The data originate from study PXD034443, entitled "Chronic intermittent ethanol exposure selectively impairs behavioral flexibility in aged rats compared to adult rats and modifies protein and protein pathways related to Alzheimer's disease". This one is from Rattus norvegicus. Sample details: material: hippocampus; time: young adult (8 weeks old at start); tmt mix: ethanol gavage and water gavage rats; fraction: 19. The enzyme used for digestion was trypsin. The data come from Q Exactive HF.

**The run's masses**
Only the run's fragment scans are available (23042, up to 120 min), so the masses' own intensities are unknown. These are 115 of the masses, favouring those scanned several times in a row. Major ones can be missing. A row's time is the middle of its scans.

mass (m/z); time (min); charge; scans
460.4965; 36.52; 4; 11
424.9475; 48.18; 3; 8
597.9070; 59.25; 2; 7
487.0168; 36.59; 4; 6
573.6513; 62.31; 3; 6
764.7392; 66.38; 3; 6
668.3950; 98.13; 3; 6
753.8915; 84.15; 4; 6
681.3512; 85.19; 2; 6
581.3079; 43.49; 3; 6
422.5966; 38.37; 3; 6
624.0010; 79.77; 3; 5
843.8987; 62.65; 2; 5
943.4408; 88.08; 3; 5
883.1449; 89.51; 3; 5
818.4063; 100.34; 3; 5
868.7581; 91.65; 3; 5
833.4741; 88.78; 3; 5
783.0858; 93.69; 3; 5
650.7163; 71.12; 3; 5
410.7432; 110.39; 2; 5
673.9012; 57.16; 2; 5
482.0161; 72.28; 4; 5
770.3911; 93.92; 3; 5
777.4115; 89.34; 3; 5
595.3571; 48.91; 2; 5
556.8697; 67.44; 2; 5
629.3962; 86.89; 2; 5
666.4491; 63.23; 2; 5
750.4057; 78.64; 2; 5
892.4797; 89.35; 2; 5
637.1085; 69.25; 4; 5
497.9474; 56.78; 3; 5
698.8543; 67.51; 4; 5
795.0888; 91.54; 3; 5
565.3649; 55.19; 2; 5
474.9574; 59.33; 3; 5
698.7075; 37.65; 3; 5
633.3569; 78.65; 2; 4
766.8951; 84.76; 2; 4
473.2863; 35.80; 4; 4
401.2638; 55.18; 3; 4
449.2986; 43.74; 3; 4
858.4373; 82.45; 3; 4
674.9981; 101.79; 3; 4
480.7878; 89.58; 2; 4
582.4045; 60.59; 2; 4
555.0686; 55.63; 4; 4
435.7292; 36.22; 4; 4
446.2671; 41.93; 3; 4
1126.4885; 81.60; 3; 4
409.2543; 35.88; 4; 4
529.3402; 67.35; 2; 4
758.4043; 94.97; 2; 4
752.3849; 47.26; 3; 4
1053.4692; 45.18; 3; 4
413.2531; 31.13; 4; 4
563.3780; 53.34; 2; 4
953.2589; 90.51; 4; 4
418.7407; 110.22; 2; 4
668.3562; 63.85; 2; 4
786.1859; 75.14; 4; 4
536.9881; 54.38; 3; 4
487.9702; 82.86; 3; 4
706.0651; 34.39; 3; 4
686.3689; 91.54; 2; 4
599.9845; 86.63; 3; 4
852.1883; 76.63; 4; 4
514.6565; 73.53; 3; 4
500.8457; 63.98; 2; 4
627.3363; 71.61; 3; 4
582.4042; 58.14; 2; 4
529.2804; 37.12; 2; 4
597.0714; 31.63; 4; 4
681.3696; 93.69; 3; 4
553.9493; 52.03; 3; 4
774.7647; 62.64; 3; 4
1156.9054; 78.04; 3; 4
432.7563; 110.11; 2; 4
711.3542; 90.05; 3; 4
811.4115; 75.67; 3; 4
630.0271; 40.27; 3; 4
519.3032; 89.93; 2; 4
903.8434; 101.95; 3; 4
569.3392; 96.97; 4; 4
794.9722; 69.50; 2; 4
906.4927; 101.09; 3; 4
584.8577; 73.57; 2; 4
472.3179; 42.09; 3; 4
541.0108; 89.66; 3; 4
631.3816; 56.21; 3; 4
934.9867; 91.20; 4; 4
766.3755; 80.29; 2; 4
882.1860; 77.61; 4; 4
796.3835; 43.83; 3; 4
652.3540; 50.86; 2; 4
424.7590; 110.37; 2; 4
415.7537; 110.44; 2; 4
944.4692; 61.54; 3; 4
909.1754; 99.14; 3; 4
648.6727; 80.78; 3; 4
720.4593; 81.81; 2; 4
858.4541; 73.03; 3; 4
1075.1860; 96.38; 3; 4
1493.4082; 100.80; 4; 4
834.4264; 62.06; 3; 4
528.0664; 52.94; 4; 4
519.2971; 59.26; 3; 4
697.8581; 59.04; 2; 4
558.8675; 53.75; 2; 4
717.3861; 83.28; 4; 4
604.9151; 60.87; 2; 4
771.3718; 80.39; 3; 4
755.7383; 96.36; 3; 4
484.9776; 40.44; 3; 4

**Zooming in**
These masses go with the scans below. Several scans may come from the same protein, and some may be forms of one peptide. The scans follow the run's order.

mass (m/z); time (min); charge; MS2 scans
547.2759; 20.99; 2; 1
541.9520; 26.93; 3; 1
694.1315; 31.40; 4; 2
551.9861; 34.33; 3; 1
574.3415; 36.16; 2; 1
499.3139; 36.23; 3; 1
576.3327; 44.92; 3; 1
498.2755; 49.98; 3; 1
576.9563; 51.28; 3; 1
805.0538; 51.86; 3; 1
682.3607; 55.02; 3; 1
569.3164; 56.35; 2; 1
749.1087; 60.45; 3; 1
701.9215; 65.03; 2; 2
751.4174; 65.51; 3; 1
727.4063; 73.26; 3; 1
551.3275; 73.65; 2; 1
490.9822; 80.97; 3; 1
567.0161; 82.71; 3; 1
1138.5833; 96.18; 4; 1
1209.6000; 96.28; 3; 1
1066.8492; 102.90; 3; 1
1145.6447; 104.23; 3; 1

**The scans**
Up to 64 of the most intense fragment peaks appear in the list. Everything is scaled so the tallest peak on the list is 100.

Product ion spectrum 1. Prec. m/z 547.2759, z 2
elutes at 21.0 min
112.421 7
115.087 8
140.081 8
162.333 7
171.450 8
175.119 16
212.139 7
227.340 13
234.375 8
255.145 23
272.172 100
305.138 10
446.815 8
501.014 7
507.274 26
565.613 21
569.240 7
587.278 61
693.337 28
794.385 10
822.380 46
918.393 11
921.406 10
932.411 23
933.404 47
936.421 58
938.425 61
Peaks accounted for: 175.12 = y1 | 272.17 = y2 | 822.38 = b5 | 255.15 = y2-NH3 | 794.39 = a5
What it could be:
1) (+304.21)-GDTEDPR, probability 25%
Source protein: ATP-binding cassette sub-family A member 7 (Abca7, Q7TNJ2), if the peptide is right

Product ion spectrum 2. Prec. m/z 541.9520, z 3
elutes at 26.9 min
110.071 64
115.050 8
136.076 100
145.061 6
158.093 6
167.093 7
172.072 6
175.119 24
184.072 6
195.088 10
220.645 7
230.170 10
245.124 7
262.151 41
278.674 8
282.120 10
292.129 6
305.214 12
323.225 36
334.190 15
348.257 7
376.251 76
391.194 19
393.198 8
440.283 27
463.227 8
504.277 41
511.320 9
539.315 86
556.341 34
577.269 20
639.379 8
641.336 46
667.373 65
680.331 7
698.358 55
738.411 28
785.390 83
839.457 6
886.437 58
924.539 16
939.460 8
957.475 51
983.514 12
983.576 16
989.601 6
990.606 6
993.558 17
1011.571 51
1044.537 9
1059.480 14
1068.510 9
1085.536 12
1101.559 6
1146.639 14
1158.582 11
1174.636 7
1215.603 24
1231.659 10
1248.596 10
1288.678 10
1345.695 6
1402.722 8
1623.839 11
Peaks accounted for: 175.12 = y1 | 262.15 = y2 | 391.19 = y3 | 504.28 = y4 | 641.34 = y5 | 698.36 = y6 | 785.39 = y7 | 393.20 = y7++ | 886.44 = y8 | 957.48 = y9 | 1085.54 = y10 | 1248.60 = y11 | 376.25 = b1 | 539.32 = b2 | 667.37 = b3 | 738.41 = b4 | 839.46 = b5 | 983.51 = b7 | 158.09 = y1-NH3 | 245.12 = y2-NH3 | 939.46 = y9-H2O | 1068.51 = y10-NH3 | 348.26 = a1 | 511.32 = a2 | 639.38 = a3 | 1623.84 = prec | 145.06 = internal-SG | 167.09 = internal-GH-CO | 195.09 = internal-GH | 282.12 = internal-SGH | 292.13 = internal-YQ | 110.07 = imm. H | 136.08 = imm. Y | 305.21 = intact tag
What it could be:
1) (+304.21)-AYQATSGHLESR, probability 99%
Source protein: Microtubule-associated protein (Map4, A0A8I5ZRQ1)

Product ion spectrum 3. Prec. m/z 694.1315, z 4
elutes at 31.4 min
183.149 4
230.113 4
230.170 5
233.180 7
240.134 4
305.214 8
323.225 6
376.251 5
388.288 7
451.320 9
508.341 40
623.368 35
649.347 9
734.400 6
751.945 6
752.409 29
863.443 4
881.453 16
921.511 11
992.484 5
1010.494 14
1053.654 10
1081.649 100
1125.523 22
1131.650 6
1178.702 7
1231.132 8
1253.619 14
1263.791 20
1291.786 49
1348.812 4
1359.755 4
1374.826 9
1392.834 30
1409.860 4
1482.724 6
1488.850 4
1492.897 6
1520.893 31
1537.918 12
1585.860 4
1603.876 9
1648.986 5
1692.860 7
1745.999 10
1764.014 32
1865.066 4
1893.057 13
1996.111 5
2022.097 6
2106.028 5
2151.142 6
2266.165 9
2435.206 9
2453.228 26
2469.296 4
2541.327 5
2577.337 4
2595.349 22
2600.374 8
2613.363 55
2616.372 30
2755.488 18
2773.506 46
Peaks accounted for: 451.32 = y1 | 508.34 = y2 | 623.37 = y3 | 752.41 = y4 | 881.45 = y5 | 1010.49 = y6 | 1125.52 = y7 | 1648.99 = b10 | 1764.01 = b11 | 1893.06 = b12 | 2022.10 = b13 | 2151.14 = b14 | 2266.17 = b15 | 734.40 = y4-H2O | 863.44 = y5-H2O | 992.48 = y6-H2O | 1746.00 = b11-H2O | 1865.07 = a12 | 2773.51 = prec | 305.21 = intact tag
What it could be:
1) ASGEK(+304.21)PITQK(+304.21)DEEEDGK(+304.21), probability 90%
Source protein: Solute carrier family 12 member 2 (Slc12a2, E9PTX9)

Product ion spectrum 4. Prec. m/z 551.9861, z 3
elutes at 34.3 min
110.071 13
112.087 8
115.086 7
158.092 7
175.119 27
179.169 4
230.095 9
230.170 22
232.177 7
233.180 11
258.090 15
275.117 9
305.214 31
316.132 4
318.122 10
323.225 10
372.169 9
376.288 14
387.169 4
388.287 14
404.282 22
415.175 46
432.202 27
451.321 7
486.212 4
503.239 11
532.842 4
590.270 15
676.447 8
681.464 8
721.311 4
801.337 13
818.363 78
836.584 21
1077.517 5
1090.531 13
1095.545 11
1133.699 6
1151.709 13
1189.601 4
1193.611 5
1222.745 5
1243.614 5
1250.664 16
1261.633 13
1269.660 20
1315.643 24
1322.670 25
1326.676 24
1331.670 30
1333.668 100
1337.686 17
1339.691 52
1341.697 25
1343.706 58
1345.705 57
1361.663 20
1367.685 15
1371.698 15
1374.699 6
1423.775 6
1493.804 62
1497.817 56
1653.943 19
Peaks accounted for: 175.12 = y1 | 432.20 = y3 | 503.24 = y4 | 590.27 = y5 | 721.31 = y6 | 818.36 = y7 | 1250.66 = y8 | 404.28 = b1 | 836.58 = b2 | 532.84 = b4++ | 1151.71 = b5 | 1222.75 = b6 | 158.09 = y1-NH3 | 318.12 = y2-NH3 | 415.18 = y3-NH3 | 486.21 = y4-NH3 | 801.34 = y7-NH3 | 1133.70 = b5-H2O | 376.29 = a1 | 1653.94 = prec | 316.13 = internal-PMS | 387.17 = internal-PMSA | 112.09 = imm. R-NH3 | 305.21 = intact tag
What it could be:
1) (+304.21)-VK(+304.21)PMSAPC(+57.02)R, probability 99%
Source protein: Microtubule-associated protein (Map4, A0A8I5ZRQ1)

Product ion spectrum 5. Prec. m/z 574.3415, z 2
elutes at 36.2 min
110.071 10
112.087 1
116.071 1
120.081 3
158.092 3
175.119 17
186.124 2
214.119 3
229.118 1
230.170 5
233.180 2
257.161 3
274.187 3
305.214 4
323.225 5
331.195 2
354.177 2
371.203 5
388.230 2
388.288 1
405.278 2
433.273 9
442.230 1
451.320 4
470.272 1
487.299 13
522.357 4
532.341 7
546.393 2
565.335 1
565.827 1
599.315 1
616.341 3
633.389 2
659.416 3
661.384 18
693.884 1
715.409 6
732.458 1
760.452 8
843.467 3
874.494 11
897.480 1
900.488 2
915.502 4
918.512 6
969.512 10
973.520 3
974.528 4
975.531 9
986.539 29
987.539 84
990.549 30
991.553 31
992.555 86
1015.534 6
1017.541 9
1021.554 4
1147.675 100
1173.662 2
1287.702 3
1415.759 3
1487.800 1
Peaks accounted for: 175.12 = y1 | 274.19 = y2 | 388.23 = y3 | 487.30 = y4 | 616.34 = y5 | 715.41 = y6 | 433.27 = b1 | 532.34 = b2 | 661.38 = b3 | 760.45 = b4 | 874.49 = b5 | 158.09 = y1-NH3 | 257.16 = y2-NH3 | 371.20 = y3-NH3 | 470.27 = y4-NH3 | 599.32 = y5-NH3 | 405.28 = a1 | 633.39 = a3 | 732.46 = a4 | 565.34 = prec-H2O++ | 565.83 = prec-NH3++ | 1147.68 = prec | 112.09 = imm. R-NH3 | 305.21 = intact tag
What it could be:
1) (+304.21)-QVEVNVR, probability 99%
Source protein: Hepatocyte growth factor-regulated tyrosine kinase substrate (Hgs, Q9JJ50)

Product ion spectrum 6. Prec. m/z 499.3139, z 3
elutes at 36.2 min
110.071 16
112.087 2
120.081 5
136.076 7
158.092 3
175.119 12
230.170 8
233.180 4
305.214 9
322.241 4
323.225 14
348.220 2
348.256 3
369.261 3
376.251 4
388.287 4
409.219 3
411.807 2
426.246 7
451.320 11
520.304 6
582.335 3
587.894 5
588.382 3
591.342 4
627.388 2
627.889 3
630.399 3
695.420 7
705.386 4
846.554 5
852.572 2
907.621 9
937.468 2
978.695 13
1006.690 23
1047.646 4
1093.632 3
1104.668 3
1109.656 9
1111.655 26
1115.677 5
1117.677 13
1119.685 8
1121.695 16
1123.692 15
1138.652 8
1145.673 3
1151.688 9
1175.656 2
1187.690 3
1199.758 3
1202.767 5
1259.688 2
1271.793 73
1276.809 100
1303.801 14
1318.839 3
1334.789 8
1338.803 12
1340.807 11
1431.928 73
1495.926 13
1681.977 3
Peaks accounted for: 175.12 = y1 | 369.26 = b1++ | 907.62 = b3 | 1006.69 = b4 | 587.89 = b6++ | 158.09 = y1-NH3 | 426.25 = y4-CH4SO | 582.34 = y6-CH4SO | 695.42 = y7-CH4SO | 1303.80 = b7-H2O | 978.70 = a4 | 1495.93 = prec | 112.09 = imm. R-NH3 | 305.21 = intact tag
What it could be:
1) (+304.21)-K(+304.21)LGVPAM(+15.99)R, probability 90%
Source protein: Microtubule-associated protein (Map4, A0A8I5ZRQ1)

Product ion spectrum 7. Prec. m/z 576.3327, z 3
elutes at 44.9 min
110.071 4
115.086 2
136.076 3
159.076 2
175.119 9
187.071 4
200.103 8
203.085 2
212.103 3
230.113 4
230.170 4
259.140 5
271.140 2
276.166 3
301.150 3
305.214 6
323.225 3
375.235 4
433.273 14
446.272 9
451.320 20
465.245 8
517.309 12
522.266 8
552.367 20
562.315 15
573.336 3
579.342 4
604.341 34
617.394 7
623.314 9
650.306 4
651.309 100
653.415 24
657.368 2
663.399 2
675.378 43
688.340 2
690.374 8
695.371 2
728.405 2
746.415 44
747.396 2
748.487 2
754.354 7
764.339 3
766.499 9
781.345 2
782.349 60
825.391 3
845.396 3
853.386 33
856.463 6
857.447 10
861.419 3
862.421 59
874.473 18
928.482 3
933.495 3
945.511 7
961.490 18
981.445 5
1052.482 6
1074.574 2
Peaks accounted for: 451.32 = y1 | 552.37 = y2 | 653.42 = y3 | 766.50 = y4 | 433.27 = b1 | 562.32 = b2 | 690.37 = b3 | 747.40 = b4 | 862.42 = b5 | 961.49 = b6 | 1074.57 = b7 | 748.49 = y4-H2O | 845.40 = b5-NH3 | 933.50 = a6 | 305.21 = intact tag
What it could be:
1) (+304.21)-QEQGDVLTTK(+304.21), probability 99%
Source protein: Sortilin-related VPS10 domain containing receptor 2 (Sorcs2, D3ZW09)

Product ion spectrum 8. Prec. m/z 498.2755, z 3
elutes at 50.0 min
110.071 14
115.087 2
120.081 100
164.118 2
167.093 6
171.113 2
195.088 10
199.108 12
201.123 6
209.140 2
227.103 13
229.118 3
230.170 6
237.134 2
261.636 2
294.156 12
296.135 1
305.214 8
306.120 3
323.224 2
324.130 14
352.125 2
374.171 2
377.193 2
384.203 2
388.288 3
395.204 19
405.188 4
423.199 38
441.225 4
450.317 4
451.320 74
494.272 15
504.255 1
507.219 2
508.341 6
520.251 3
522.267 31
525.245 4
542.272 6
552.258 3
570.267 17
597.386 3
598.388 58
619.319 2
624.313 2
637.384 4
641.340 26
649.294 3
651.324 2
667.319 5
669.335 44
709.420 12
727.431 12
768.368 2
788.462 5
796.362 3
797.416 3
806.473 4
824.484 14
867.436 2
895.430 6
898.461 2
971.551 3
Peaks accounted for: 451.32 = y1 | 598.39 = y2 | 727.43 = y3 | 824.48 = y4 | 971.55 = y5 | 229.12 = b2 | 423.20 = b4 | 522.27 = b5 | 261.64 = b5++ | 669.34 = b6 | 895.43 = b8 | 709.42 = y3-H2O | 806.47 = y4-H2O | 405.19 = b4-H2O | 504.26 = b5-H2O | 651.32 = b6-H2O | 201.12 = a2 | 395.20 = a4 | 494.27 = a5 | 641.34 = a6 | 867.44 = a8 | 167.09 = internal-GH-CO | 195.09 = internal-GH | 199.11 = internal-PE-CO | 209.14 = internal-HV-CO | 227.10 = internal-PE | 237.13 = internal-HV | 294.16 = internal-GHV | 306.12 = internal-EGH-H2O | 324.13 = internal-EGH | 374.17 = internal-FPE | 384.20 = internal-HVF | 441.23 = internal-GHVF | 110.07 = imm. H | 120.08 = imm. F | 305.21 = intact tag
What it could be:
1) VEGHVFPEFK(+304.21), probability 99%
Source protein: Hepatocyte growth factor-regulated tyrosine kinase substrate (Hgs, Q9JJ50)

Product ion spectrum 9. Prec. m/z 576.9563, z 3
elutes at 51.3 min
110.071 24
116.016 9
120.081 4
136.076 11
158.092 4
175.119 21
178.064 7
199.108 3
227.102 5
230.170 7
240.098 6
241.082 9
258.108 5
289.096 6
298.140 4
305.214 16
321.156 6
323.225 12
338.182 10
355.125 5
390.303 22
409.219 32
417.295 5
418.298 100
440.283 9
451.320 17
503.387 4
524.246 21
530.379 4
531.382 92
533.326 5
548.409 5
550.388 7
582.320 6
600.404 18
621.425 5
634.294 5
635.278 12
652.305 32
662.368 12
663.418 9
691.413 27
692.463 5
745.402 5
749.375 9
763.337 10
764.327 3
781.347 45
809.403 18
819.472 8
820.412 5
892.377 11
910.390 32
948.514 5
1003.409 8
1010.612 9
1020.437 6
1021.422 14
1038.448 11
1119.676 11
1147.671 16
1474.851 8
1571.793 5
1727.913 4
Peaks accounted for: 175.12 = y1 | 338.18 = y2 | 409.22 = y3 | 524.25 = y4 | 652.31 = y5 | 781.35 = y6 | 910.39 = y7 | 1038.45 = y8 | 418.30 = b1 | 531.38 = b2 | 691.41 = b3 | 819.47 = b4 | 948.51 = b5 | 158.09 = y1-NH3 | 321.16 = y2-NH3 | 634.29 = y5-H2O | 635.28 = y5-NH3 | 763.34 = y6-H2O | 764.33 = y6-NH3 | 892.38 = y7-H2O | 1020.44 = y8-H2O | 1021.42 = y8-NH3 | 390.30 = a1 | 503.39 = a2 | 663.42 = a3 | 240.10 = internal-QE-H2O | 258.11 = internal-QE | 289.10 = internal-C(+57.02)Q | 136.08 = imm. Y | 305.21 = intact tag
What it could be:
1) (+304.21)-ILC(+57.02)QEEQDAYR, probability 99%
Source protein: Lys-63-specific deubiquitinase BRCC36 (Brcc3, B2RYM5)

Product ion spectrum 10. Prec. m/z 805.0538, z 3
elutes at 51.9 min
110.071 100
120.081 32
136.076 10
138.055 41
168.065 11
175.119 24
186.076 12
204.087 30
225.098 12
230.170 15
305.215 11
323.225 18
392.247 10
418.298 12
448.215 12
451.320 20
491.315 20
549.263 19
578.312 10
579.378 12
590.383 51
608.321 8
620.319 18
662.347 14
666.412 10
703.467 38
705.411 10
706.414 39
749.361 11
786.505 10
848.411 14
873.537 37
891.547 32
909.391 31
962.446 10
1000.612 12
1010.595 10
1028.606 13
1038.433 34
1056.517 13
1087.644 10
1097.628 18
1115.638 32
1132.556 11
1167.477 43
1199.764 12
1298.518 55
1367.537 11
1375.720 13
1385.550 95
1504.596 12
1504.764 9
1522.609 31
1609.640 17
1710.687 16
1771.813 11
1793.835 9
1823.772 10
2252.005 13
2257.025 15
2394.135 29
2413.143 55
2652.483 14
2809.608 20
Peaks accounted for: 175.12 = y1 | 620.32 = y5 | 749.36 = y6 | 909.39 = y7 | 1038.43 = y8 | 1167.48 = y9 | 1298.52 = y10 | 1385.55 = y11 | 1522.61 = y12 | 1609.64 = y13 | 1710.69 = y14 | 1823.77 = y15 | 392.25 = b1 | 491.32 = b2 | 590.38 = b3 | 703.47 = b4 | 891.55 = b6 | 1028.61 = b7 | 1115.64 = b8 | 1375.72 = b10 | 1504.76 = b11 | 1793.84 = b13 | 1367.54 = y11-H2O | 1504.60 = y12-H2O | 786.51 = b5-H2O | 873.54 = b6-H2O | 1010.60 = b7-H2O | 1097.63 = b8-H2O | 1000.61 = a7 | 1087.64 = a8 | 2413.14 = prec | 225.10 = internal-SH | 110.07 = imm. H | 305.22 = intact tag
What it could be:
1) (+304.21)-SVVLTSHSMEEC(+57.02)EALC(+57.02)TR, probability 99%
Source protein: ATP-binding cassette sub-family A member 7 (Abca7, Q7TNJ2)

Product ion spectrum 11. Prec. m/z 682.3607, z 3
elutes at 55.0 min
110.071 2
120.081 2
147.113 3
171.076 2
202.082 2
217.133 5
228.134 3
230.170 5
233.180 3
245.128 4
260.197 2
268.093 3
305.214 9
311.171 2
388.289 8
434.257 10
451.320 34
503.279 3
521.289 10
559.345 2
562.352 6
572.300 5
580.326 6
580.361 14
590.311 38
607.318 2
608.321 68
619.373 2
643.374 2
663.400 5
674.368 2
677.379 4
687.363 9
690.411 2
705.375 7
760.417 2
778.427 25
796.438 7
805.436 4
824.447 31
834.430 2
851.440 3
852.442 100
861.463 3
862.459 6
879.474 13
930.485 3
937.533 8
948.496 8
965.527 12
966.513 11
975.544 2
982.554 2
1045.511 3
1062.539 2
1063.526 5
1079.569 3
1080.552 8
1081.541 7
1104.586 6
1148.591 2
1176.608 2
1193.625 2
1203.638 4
Peaks accounted for: 451.32 = y1 | 580.36 = y2 | 663.40 = y3 | 778.43 = y4 | 879.47 = y5 | 966.51 = y6 | 1080.55 = y7 | 1193.63 = y8 | 434.26 = b1 | 521.29 = b2 | 608.32 = b3 | 705.38 = b4 | 852.44 = b5 | 965.53 = b6 | 1079.57 = b7 | 562.35 = y2-H2O | 760.42 = y4-H2O | 861.46 = y5-H2O | 948.50 = y6-H2O | 1063.53 = y7-NH3 | 1176.61 = y8-NH3 | 503.28 = b2-H2O | 590.31 = b3-H2O | 687.36 = b4-H2O | 834.43 = b5-H2O | 1062.54 = b7-NH3 | 1148.59 = b8-H2O | 580.33 = a3 | 677.38 = a4 | 824.45 = a5 | 937.53 = a6 | 202.08 = internal-NS | 217.13 = internal-PF-CO | 228.13 = internal-IN | 245.13 = internal-PF | 120.08 = imm. F | 305.21 = intact tag
What it could be:
1) (+304.21)-ESSPFINSTDT(-18.01)EK(+304.21), probability 80%
Source protein: Solute carrier family 12 member 5 (Slc12a5, Q63633), if the peptide is right

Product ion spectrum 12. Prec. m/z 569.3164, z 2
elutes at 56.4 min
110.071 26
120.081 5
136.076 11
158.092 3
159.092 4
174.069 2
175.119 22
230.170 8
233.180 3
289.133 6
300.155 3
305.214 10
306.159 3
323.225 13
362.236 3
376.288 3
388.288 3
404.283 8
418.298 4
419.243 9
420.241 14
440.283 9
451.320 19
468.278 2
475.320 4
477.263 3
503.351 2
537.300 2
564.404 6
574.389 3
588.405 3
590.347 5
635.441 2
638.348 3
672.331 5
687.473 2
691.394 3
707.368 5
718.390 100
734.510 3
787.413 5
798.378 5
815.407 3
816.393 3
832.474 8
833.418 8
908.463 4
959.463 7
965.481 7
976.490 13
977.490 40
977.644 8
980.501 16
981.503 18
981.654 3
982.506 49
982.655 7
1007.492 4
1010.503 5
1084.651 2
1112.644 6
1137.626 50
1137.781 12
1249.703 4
Peaks accounted for: 175.12 = y1 | 306.16 = y2 | 419.24 = y3 | 718.39 = y6 | 420.24 = b1 | 477.26 = b2 | 590.35 = b3 | 832.47 = b5 | 158.09 = y1-NH3 | 289.13 = y2-NH3 | 1137.63 = prec | 300.16 = internal-GLE | 305.21 = intact tag
What it could be:
1) (+304.21)-N(+0.98)GLEIMR, probability 99%
Source protein: Microtubule-associated protein (Map4, A0A8I5ZRQ1)

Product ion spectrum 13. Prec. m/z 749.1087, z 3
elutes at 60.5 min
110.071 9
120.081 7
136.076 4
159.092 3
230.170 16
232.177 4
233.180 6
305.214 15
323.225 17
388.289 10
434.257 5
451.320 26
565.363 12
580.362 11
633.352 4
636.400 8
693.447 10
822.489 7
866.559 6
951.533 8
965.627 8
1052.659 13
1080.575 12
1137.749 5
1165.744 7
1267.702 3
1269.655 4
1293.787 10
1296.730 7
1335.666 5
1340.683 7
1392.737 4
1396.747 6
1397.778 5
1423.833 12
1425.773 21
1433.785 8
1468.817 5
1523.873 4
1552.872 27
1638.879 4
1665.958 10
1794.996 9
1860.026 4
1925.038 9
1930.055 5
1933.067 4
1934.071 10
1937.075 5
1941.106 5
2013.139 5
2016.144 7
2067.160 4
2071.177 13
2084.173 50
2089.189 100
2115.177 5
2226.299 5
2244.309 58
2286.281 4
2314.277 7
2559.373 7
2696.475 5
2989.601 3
Peaks accounted for: 451.32 = y1 | 580.36 = y2 | 693.45 = y3 | 822.49 = y4 | 951.53 = y5 | 1080.58 = y6 | 434.26 = b1 | 866.56 = b2 | 965.63 = b3 | 1052.66 = b4 | 1165.74 = b5 | 1423.83 = b7 | 1552.87 = b8 | 1665.96 = b9 | 1795.00 = b10 | 1137.75 = a5 | 305.21 = intact tag
What it could be:
1) (+304.21)-EK(+304.21)VSIEEELEK(+304.21), probability 99%
Source protein: Potassium channel tetramerization domain containing 16 (Kctd16, A0ABK0M5I7)

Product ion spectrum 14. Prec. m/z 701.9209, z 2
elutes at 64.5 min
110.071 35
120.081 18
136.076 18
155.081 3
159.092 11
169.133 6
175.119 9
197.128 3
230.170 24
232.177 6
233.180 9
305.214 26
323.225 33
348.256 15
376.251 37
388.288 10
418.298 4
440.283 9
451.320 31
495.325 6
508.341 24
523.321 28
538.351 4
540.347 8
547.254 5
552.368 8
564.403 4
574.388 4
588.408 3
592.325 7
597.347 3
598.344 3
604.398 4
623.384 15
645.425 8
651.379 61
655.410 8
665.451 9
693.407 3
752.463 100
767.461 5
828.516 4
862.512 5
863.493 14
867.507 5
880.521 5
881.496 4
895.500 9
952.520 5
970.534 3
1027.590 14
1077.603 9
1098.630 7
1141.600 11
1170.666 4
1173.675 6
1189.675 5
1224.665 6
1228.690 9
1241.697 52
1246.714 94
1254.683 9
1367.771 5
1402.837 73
Peaks accounted for: 451.32 = y1 | 508.34 = y2 | 655.41 = y3 | 752.46 = y4 | 880.52 = y5 | 1027.59 = y6 | 376.25 = b1 | 523.32 = b2 | 651.38 = b3 | 895.50 = b5 | 952.52 = b6 | 863.49 = y5-NH3 | 348.26 = a1 | 495.33 = a2 | 623.38 = a3 | 867.51 = a5 | 693.41 = prec-NH3++ | 1402.84 = prec | 120.08 = imm. F | 305.21 = intact tag
What it could be:
1) (+304.21)-AFQPFGK(+304.21), probability 99%
Source protein: Zinc finger protein 638 (Zfp638, A0ABK0LYF2)

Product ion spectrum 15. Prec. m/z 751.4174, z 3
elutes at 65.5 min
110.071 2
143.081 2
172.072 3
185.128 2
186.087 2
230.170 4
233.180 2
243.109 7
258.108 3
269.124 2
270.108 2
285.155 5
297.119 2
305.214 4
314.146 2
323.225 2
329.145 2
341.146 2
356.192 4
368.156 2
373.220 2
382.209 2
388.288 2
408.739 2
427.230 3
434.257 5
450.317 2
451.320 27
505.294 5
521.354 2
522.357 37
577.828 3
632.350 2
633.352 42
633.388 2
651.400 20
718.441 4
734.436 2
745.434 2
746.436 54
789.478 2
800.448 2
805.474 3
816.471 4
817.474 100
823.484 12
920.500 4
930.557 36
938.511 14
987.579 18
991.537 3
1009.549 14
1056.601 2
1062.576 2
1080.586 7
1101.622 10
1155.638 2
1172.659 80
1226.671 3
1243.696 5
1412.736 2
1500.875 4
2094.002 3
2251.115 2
Peaks accounted for: 451.32 = y1 | 522.36 = y2 | 651.40 = y3 | 823.48 = y5 | 938.51 = y6 | 1009.55 = y7 | 1080.59 = y8 | 434.26 = b1 | 505.29 = b2 | 633.35 = b3 | 746.44 = b4 | 817.47 = b5 | 930.56 = b6 | 987.58 = b7 | 1101.62 = b8 | 1172.66 = b9 | 1243.70 = b10 | 633.39 = y3-H2O | 734.44 = y4-H2O | 805.47 = y5-H2O | 920.50 = y6-H2O | 991.54 = y7-H2O | 1062.58 = y8-H2O | 800.45 = b5-NH3 | 1155.64 = b9-NH3 | 1226.67 = b10-NH3 | 1412.74 = b12-NH3 | 718.44 = a4 | 789.48 = a5 | 143.08 = internal-AA | 172.07 = internal-GN | 185.13 = internal-LA | 186.09 = internal-NA | 243.11 = internal-GNA | 258.11 = internal-AAD | 285.16 = internal-LGN | 314.15 = internal-GNAA | 329.15 = internal-AAAD | 356.19 = internal-ALGN | 305.21 = intact tag
What it could be:
1) (+304.21)-EAQLALGNAAADATEAK(+304.21), probability 99%
Source protein: Laminin subunit gamma-1 (Lamc1, F1MAA7)

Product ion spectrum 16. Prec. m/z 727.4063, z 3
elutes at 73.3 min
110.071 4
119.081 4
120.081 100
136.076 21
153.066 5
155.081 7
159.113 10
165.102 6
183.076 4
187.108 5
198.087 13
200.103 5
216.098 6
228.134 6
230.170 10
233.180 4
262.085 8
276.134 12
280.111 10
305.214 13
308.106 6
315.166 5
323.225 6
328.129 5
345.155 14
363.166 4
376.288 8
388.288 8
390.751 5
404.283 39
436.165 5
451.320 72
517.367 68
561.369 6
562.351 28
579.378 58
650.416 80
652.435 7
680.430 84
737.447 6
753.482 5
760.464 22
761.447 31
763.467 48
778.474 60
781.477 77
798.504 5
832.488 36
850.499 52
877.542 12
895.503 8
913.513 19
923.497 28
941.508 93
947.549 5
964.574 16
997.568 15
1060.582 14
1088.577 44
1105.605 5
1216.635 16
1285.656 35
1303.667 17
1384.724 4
Peaks accounted for: 451.32 = y1 | 579.38 = y2 | 650.42 = y3 | 778.47 = y4 | 877.54 = y5 | 964.57 = y6 | 404.28 = b1 | 517.37 = b2 | 680.43 = b3 | 781.48 = b4 | 941.51 = b5 | 1088.58 = b6 | 1216.64 = b7 | 1303.67 = b8 | 561.37 = y2-H2O | 562.35 = y2-NH3 | 760.46 = y4-H2O | 761.45 = y4-NH3 | 947.55 = y6-NH3 | 763.47 = b4-H2O | 923.50 = b5-H2O | 1285.66 = b8-H2O | 1384.72 = b9-H2O | 376.29 = a1 | 652.44 = a3 | 753.48 = a4 | 913.51 = a5 | 1060.58 = a6 | 159.11 = internal-SV-CO | 187.11 = internal-SV | 198.09 = internal-QS-H2O | 200.10 = internal-QA | 216.10 = internal-QS | 228.13 = internal-VQ | 262.09 = internal-TC(+57.02) | 276.13 = internal-FQ | 280.11 = internal-C(+57.02)F-CO | 308.11 = internal-C(+57.02)F | 315.17 = internal-QSV | 345.16 = internal-FQS-H2O | 363.17 = internal-FQS | 436.17 = internal-C(+57.02)FQ | 120.08 = imm. F | 136.08 = imm. Y | 305.21 = intact tag
What it could be:
1) (+304.21)-VLYTC(+57.02)FQSVQAQK(+304.21), probability 99%
Source protein: Lys-63-specific deubiquitinase BRCC36 (Brcc3, B2RYM5)

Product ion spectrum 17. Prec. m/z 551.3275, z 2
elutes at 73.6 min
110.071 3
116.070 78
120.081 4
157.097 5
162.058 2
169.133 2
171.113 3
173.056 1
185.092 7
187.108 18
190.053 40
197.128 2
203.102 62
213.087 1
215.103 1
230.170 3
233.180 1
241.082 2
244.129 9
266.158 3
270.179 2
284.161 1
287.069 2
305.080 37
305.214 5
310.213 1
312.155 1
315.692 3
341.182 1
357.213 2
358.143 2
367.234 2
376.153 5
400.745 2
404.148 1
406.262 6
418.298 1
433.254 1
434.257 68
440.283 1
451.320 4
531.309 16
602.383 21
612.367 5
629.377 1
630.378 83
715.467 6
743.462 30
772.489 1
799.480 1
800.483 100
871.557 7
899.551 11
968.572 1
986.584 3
Peaks accounted for: 116.07 = y1 | 203.10 = y2 | 434.26 = b1 | 531.31 = b2 | 630.38 = b3 | 743.46 = b4 | 800.48 = b5 | 899.55 = b6 | 986.58 = b7 | 185.09 = y2-H2O | 284.16 = y3-H2O | 341.18 = y4-H2O | 612.37 = b3-H2O | 968.57 = b7-H2O | 406.26 = a1 | 602.38 = a3 | 715.47 = a4 | 772.49 = a5 | 871.56 = a6 | 157.10 = internal-GV | 169.13 = internal-PV-CO | 171.11 = internal-LG | 187.11 = internal-VS | 197.13 = internal-PV | 244.13 = internal-GVS | 270.18 = internal-VLG | 310.21 = internal-PVL | 357.21 = internal-LGVS | 367.23 = internal-PVLG | 305.21 = intact tag
What it could be:
1) (+304.21)-EPVLGVSP, probability 99%
Source protein: Gamma-aminobutyric acid receptor subunit alpha-2 (Gabra2, P23576)

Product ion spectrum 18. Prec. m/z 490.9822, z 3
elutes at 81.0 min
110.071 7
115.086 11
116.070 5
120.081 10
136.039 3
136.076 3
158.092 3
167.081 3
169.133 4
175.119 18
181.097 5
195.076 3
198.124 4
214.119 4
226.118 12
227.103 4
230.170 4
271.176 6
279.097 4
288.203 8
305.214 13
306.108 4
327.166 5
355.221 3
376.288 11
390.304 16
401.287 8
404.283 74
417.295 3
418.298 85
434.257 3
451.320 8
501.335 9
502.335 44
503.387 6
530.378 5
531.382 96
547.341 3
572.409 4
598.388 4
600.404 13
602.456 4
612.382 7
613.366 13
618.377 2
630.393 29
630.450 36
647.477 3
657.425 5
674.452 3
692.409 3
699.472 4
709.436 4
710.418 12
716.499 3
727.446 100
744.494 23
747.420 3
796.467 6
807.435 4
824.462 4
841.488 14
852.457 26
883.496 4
Peaks accounted for: 175.12 = y1 | 288.20 = y2 | 401.29 = y3 | 502.34 = y4 | 630.39 = y5 | 727.45 = y6 | 841.49 = y7 | 418.30 = b1 | 531.38 = b2 | 630.45 = b3 | 744.49 = b4 | 158.09 = y1-NH3 | 271.18 = y2-NH3 | 612.38 = y5-H2O | 613.37 = y5-NH3 | 709.44 = y6-H2O | 710.42 = y6-NH3 | 355.22 = y6-H2O++ | 824.46 = y7-NH3 | 390.30 = a1 | 503.39 = a2 | 602.46 = a3 | 716.50 = a4 | 198.12 = internal-PQ-CO | 214.12 = internal-VN | 226.12 = internal-PQ | 327.17 = internal-PQT | 305.21 = intact tag
What it could be:
1) (+304.21)-IIVNPQTILR, probability 99%
Source protein: Large ribosomal subunit protein bL21m (Mrpl21, A0A8I5ZYV7)

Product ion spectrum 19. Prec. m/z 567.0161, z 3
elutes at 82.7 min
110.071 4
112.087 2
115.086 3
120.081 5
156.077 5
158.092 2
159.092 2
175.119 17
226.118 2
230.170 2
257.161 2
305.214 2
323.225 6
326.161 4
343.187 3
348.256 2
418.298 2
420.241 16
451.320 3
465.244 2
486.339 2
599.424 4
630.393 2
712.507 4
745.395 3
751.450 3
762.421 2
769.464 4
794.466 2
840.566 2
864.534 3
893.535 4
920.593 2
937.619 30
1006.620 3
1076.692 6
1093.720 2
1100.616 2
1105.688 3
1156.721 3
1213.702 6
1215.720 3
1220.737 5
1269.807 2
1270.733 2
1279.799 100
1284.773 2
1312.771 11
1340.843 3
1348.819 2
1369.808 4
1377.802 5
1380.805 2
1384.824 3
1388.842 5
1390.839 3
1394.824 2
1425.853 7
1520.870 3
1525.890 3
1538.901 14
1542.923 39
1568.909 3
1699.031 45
Peaks accounted for: 175.12 = y1 | 486.34 = y4 | 599.42 = y5 | 712.51 = y6 | 840.57 = y7 | 937.62 = y8 | 1093.72 = y9 | 1279.80 = y10 | 420.24 = b1 | 762.42 = b3 | 1100.62 = b6 | 1213.70 = b7 | 1312.77 = b8 | 1425.85 = b9 | 158.09 = y1-NH3 | 257.16 = y2-NH3 | 920.59 = y8-NH3 | 1076.69 = y9-NH3 | 745.40 = b3-NH3 | 1284.77 = a8 | 1699.03 = prec | 226.12 = internal-PQ | 343.19 = internal-WR | 112.09 = imm. R-NH3 | 159.09 = imm. W | 305.21 = intact tag
What it could be:
1) (+304.21)-N(+0.98)WRPQLLVLVR, probability 99%
Source protein: Solute carrier family 12 member 5 (Slc12a5, Q63633)

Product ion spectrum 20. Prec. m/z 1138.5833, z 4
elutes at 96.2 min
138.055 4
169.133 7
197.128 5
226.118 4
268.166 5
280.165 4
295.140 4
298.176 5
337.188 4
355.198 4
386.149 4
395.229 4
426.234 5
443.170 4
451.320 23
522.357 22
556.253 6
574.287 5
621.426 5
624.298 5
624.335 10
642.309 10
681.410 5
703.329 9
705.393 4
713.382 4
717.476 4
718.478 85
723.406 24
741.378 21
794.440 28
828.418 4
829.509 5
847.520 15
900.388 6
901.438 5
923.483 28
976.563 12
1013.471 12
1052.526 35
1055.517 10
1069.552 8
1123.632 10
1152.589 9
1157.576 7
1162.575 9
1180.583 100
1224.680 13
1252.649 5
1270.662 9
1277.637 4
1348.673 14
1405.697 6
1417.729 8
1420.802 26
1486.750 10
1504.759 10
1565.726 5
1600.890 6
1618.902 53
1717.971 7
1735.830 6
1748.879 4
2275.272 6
Peaks accounted for: 451.32 = y1 | 522.36 = y2 | 621.43 = y3 | 718.48 = y4 | 847.52 = y5 | 976.56 = y6 | 1123.63 = y7 | 1224.68 = y8 | 1420.80 = y10 | 1618.90 = y12 | 1717.97 = y13 | 624.34 = b3 | 723.41 = b4 | 794.44 = b5 | 923.48 = b6 | 1052.53 = b7 | 1180.58 = b8 | 1277.64 = b9 | 1348.67 = b10 | 1405.70 = b11 | 1565.73 = b12 | 1735.83 = b14 | 829.51 = y5-H2O | 1600.89 = y12-H2O | 705.39 = b4-H2O | 1162.58 = b8-H2O | 1152.59 = a8 | 169.13 = internal-VP-CO | 197.13 = internal-VP | 226.12 = internal-QP | 268.17 = internal-LPG | 280.17 = internal-VPT-H2O | 298.18 = internal-VPT | 355.20 = internal-PGLS | 386.15 = internal-PAGC(+57.02) | 395.23 = internal-VPTP | 426.23 = internal-PGLSA | 443.17 = internal-PAGC(+57.02)G | 556.25 = internal-PAGC(+57.02)GL | 574.29 = internal-PVTFE | 703.33 = internal-PVTFEE
What it could be:
1) (+304.21)-SMTVAEEQPAGC(+57.02)GLSAGELPGLSASEVPTPVTFEEPVAK(+304.21), probability 99%
Source protein: Microtubule-associated protein (Map4, A0A8I5ZRQ1)

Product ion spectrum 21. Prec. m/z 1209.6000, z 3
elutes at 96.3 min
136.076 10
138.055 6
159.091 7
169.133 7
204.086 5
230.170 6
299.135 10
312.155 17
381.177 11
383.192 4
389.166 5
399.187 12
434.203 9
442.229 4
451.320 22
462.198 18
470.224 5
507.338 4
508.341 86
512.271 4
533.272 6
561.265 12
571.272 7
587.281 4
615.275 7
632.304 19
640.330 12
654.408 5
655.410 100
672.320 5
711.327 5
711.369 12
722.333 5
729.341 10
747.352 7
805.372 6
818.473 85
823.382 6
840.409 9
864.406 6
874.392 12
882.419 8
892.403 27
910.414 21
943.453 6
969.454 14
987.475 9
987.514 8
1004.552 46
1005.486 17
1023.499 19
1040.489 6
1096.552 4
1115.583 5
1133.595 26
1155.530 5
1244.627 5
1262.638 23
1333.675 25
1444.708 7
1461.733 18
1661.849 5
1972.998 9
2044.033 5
Peaks accounted for: 451.32 = y1 | 508.34 = y2 | 655.41 = y3 | 818.47 = y4 | 1004.55 = y5 | 1133.60 = y6 | 1262.64 = y7 | 1333.68 = y8 | 1461.73 = y9 | 1661.85 = y11 | 1973.00 = y14 | 2044.03 = y15 | 747.35 = b8 | 910.41 = b9 | 1023.50 = b10 | 1115.58 = y6-H2O | 1244.63 = y7-H2O | 1444.71 = y9-NH3 | 442.23 = b5-H2O | 571.27 = b6-H2O | 672.32 = b7-H2O | 729.34 = b8-H2O | 892.40 = b9-H2O | 1005.49 = b10-H2O | 882.42 = a9 | 299.14 = internal-PSN | 312.16 = internal-PVD | 383.19 = internal-APVD | 389.17 = internal-TTGE | 399.19 = internal-PVDS | 462.20 = internal-PSNY | 512.27 = internal-PVDSI | 561.27 = internal-PSNYV | 632.30 = internal-PSNYVA | 640.33 = internal-PVDSIQ | 136.08 = imm. Y | 159.09 = imm. W
What it could be:
1) SLTTGETGYIPSNYVAPVDSIQAEEWYFGK(+304.21), probability 99%
Source protein: Tyrosine-protein kinase Fyn (Fyn, Q62844)

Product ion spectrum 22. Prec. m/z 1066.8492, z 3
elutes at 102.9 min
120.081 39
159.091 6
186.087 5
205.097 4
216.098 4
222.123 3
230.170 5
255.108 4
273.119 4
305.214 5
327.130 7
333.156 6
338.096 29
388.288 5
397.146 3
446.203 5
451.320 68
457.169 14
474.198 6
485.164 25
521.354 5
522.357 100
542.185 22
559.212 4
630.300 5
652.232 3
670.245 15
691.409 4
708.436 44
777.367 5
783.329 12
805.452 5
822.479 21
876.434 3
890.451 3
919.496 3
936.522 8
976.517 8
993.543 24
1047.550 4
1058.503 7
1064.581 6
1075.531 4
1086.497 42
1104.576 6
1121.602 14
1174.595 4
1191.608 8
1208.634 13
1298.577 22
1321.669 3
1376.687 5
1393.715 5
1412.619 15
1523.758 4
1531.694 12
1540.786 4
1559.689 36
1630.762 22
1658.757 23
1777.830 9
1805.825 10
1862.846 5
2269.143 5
Peaks accounted for: none made
What it could be: not identified

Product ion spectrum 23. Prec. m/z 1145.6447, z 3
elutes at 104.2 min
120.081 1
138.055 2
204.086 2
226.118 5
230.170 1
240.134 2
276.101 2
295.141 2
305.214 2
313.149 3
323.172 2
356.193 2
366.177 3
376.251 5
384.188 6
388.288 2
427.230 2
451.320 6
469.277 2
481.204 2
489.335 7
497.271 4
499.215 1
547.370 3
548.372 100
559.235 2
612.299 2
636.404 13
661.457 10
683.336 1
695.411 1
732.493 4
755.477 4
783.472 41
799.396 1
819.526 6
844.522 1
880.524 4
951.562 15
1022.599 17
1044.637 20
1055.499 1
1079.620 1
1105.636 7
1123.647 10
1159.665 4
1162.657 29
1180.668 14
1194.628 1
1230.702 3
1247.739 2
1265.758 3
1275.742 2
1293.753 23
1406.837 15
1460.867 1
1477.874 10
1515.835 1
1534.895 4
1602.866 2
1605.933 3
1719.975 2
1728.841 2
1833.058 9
Peaks accounted for: 451.32 = y1 | 548.37 = y2 | 661.46 = y3 | 732.49 = y4 | 819.53 = y5 | 1044.64 = y7 | 1159.67 = y8 | 1230.70 = y9 | 1515.84 = y12 | 1602.87 = y13 | 376.25 = b1 | 489.34 = b2 | 636.40 = b3 | 783.47 = b4 | 880.52 = b5 | 951.56 = b6 | 1022.60 = b7 | 1123.65 = b8 | 1180.67 = b9 | 1293.75 = b10 | 1406.84 = b11 | 1477.87 = b12 | 1534.90 = b13 | 1605.93 = b14 | 1719.98 = b15 | 1833.06 = b16 | 1105.64 = b8-H2O | 1162.66 = b9-H2O | 1275.74 = b10-H2O | 755.48 = a4 | 1265.76 = a10 | 226.12 = internal-PQ | 240.13 = internal-PAA | 295.14 = internal-PQS-H2O | 313.15 = internal-PQS | 356.19 = internal-GANI | 384.19 = internal-PQSA | 497.27 = internal-PQSAI | 120.08 = imm. F | 305.21 = intact tag
What it could be:
1) (+304.21)-AIFFPAATGILAGANISGDLADPQSAIPK(+304.21), probability 99%
Source protein: Solute carrier family 12 member 2 (Slc12a2, E9PTX9)

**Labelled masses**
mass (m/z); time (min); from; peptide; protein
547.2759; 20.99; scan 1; (+304.21)-GDTEDPR (only a guess); Abca7, if the peptide is right
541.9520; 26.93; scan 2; (+304.21)-AYQATSGHLESR; Map4
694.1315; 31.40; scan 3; ASGEK(+304.21)PITQK(+304.21)DEEEDGK(+304.21); Slc12a2
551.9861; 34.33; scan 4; (+304.21)-VK(+304.21)PMSAPC(+57.02)R; Map4
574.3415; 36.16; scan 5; (+304.21)-QVEVNVR; Hgs
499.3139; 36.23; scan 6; (+304.21)-K(+304.21)LGVPAM(+15.99)R; Map4
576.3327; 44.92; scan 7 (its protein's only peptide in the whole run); (+304.21)-QEQGDVLTTK(+304.21); Sorcs2 (rests on one peptide)
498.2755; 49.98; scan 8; VEGHVFPEFK(+304.21); Hgs
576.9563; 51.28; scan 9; (+304.21)-ILC(+57.02)QEEQDAYR; Brcc3
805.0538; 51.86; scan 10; (+304.21)-SVVLTSHSMEEC(+57.02)EALC(+57.02)TR; Abca7
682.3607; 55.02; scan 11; (+304.21)-ESSPFINSTDT(-18.01)EK(+304.21) (uncertain); Slc12a5, if the peptide is right
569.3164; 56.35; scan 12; (+304.21)-N(+0.98)GLEIMR; Map4
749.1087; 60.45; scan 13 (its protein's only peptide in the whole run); (+304.21)-EK(+304.21)VSIEEELEK(+304.21); Kctd16 (rests on one peptide)
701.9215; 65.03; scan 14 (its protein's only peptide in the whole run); (+304.21)-AFQPFGK(+304.21); Zfp638 (rests on one peptide)
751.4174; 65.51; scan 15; (+304.21)-EAQLALGNAAADATEAK(+304.21); Lamc1
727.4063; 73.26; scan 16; (+304.21)-VLYTC(+57.02)FQSVQAQK(+304.21); Brcc3
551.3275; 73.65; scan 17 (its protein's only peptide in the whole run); (+304.21)-EPVLGVSP; Gabra2 (rests on one peptide)
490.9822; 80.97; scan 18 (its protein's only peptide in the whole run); (+304.21)-IIVNPQTILR; Mrpl21 (rests on one peptide)
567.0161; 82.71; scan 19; (+304.21)-N(+0.98)WRPQLLVLVR; Slc12a5
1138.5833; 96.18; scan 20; (+304.21)-SMTVAEEQPAGC(+57.02)GLSAGELPGLSASEVPTPVTFEEPVAK(+304.21); Map4
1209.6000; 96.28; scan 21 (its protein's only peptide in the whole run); SLTTGETGYIPSNYVAPVDSIQAEEWYFGK(+304.21); Fyn (rests on one peptide)
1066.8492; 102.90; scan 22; not assigned; -
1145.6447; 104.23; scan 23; (+304.21)-AIFFPAATGILAGANISGDLADPQSAIPK(+304.21); Slc12a2

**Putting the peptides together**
- Scans 2, 4, 6, 12 and 20: 5 peptides of Microtubule-associated protein (Map4, A0A8I5ZRQ1). These scans cover residues 100-111, 155-161, 349-356, 358-396 and 641-649 of its 904 residues.
- Scans 3 and 23: 2 peptides of Solute carrier family 12 member 2 (Slc12a2, E9PTX9). These scans cover residues 483-511 and 958-974 of its 1203 residues.
- Scans 5 and 8: 2 peptides of Hepatocyte growth factor-regulated tyrosine kinase substrate (Hgs, Q9JJ50). These scans cover residues 99-105 and 137-146 of its 776 residues.
- Scans 9 and 16: 2 peptides of Lys-63-specific deubiquitinase BRCC36 (Brcc3, B2RYM5). These scans cover residues 168-180 and 213-223 of its 291 residues.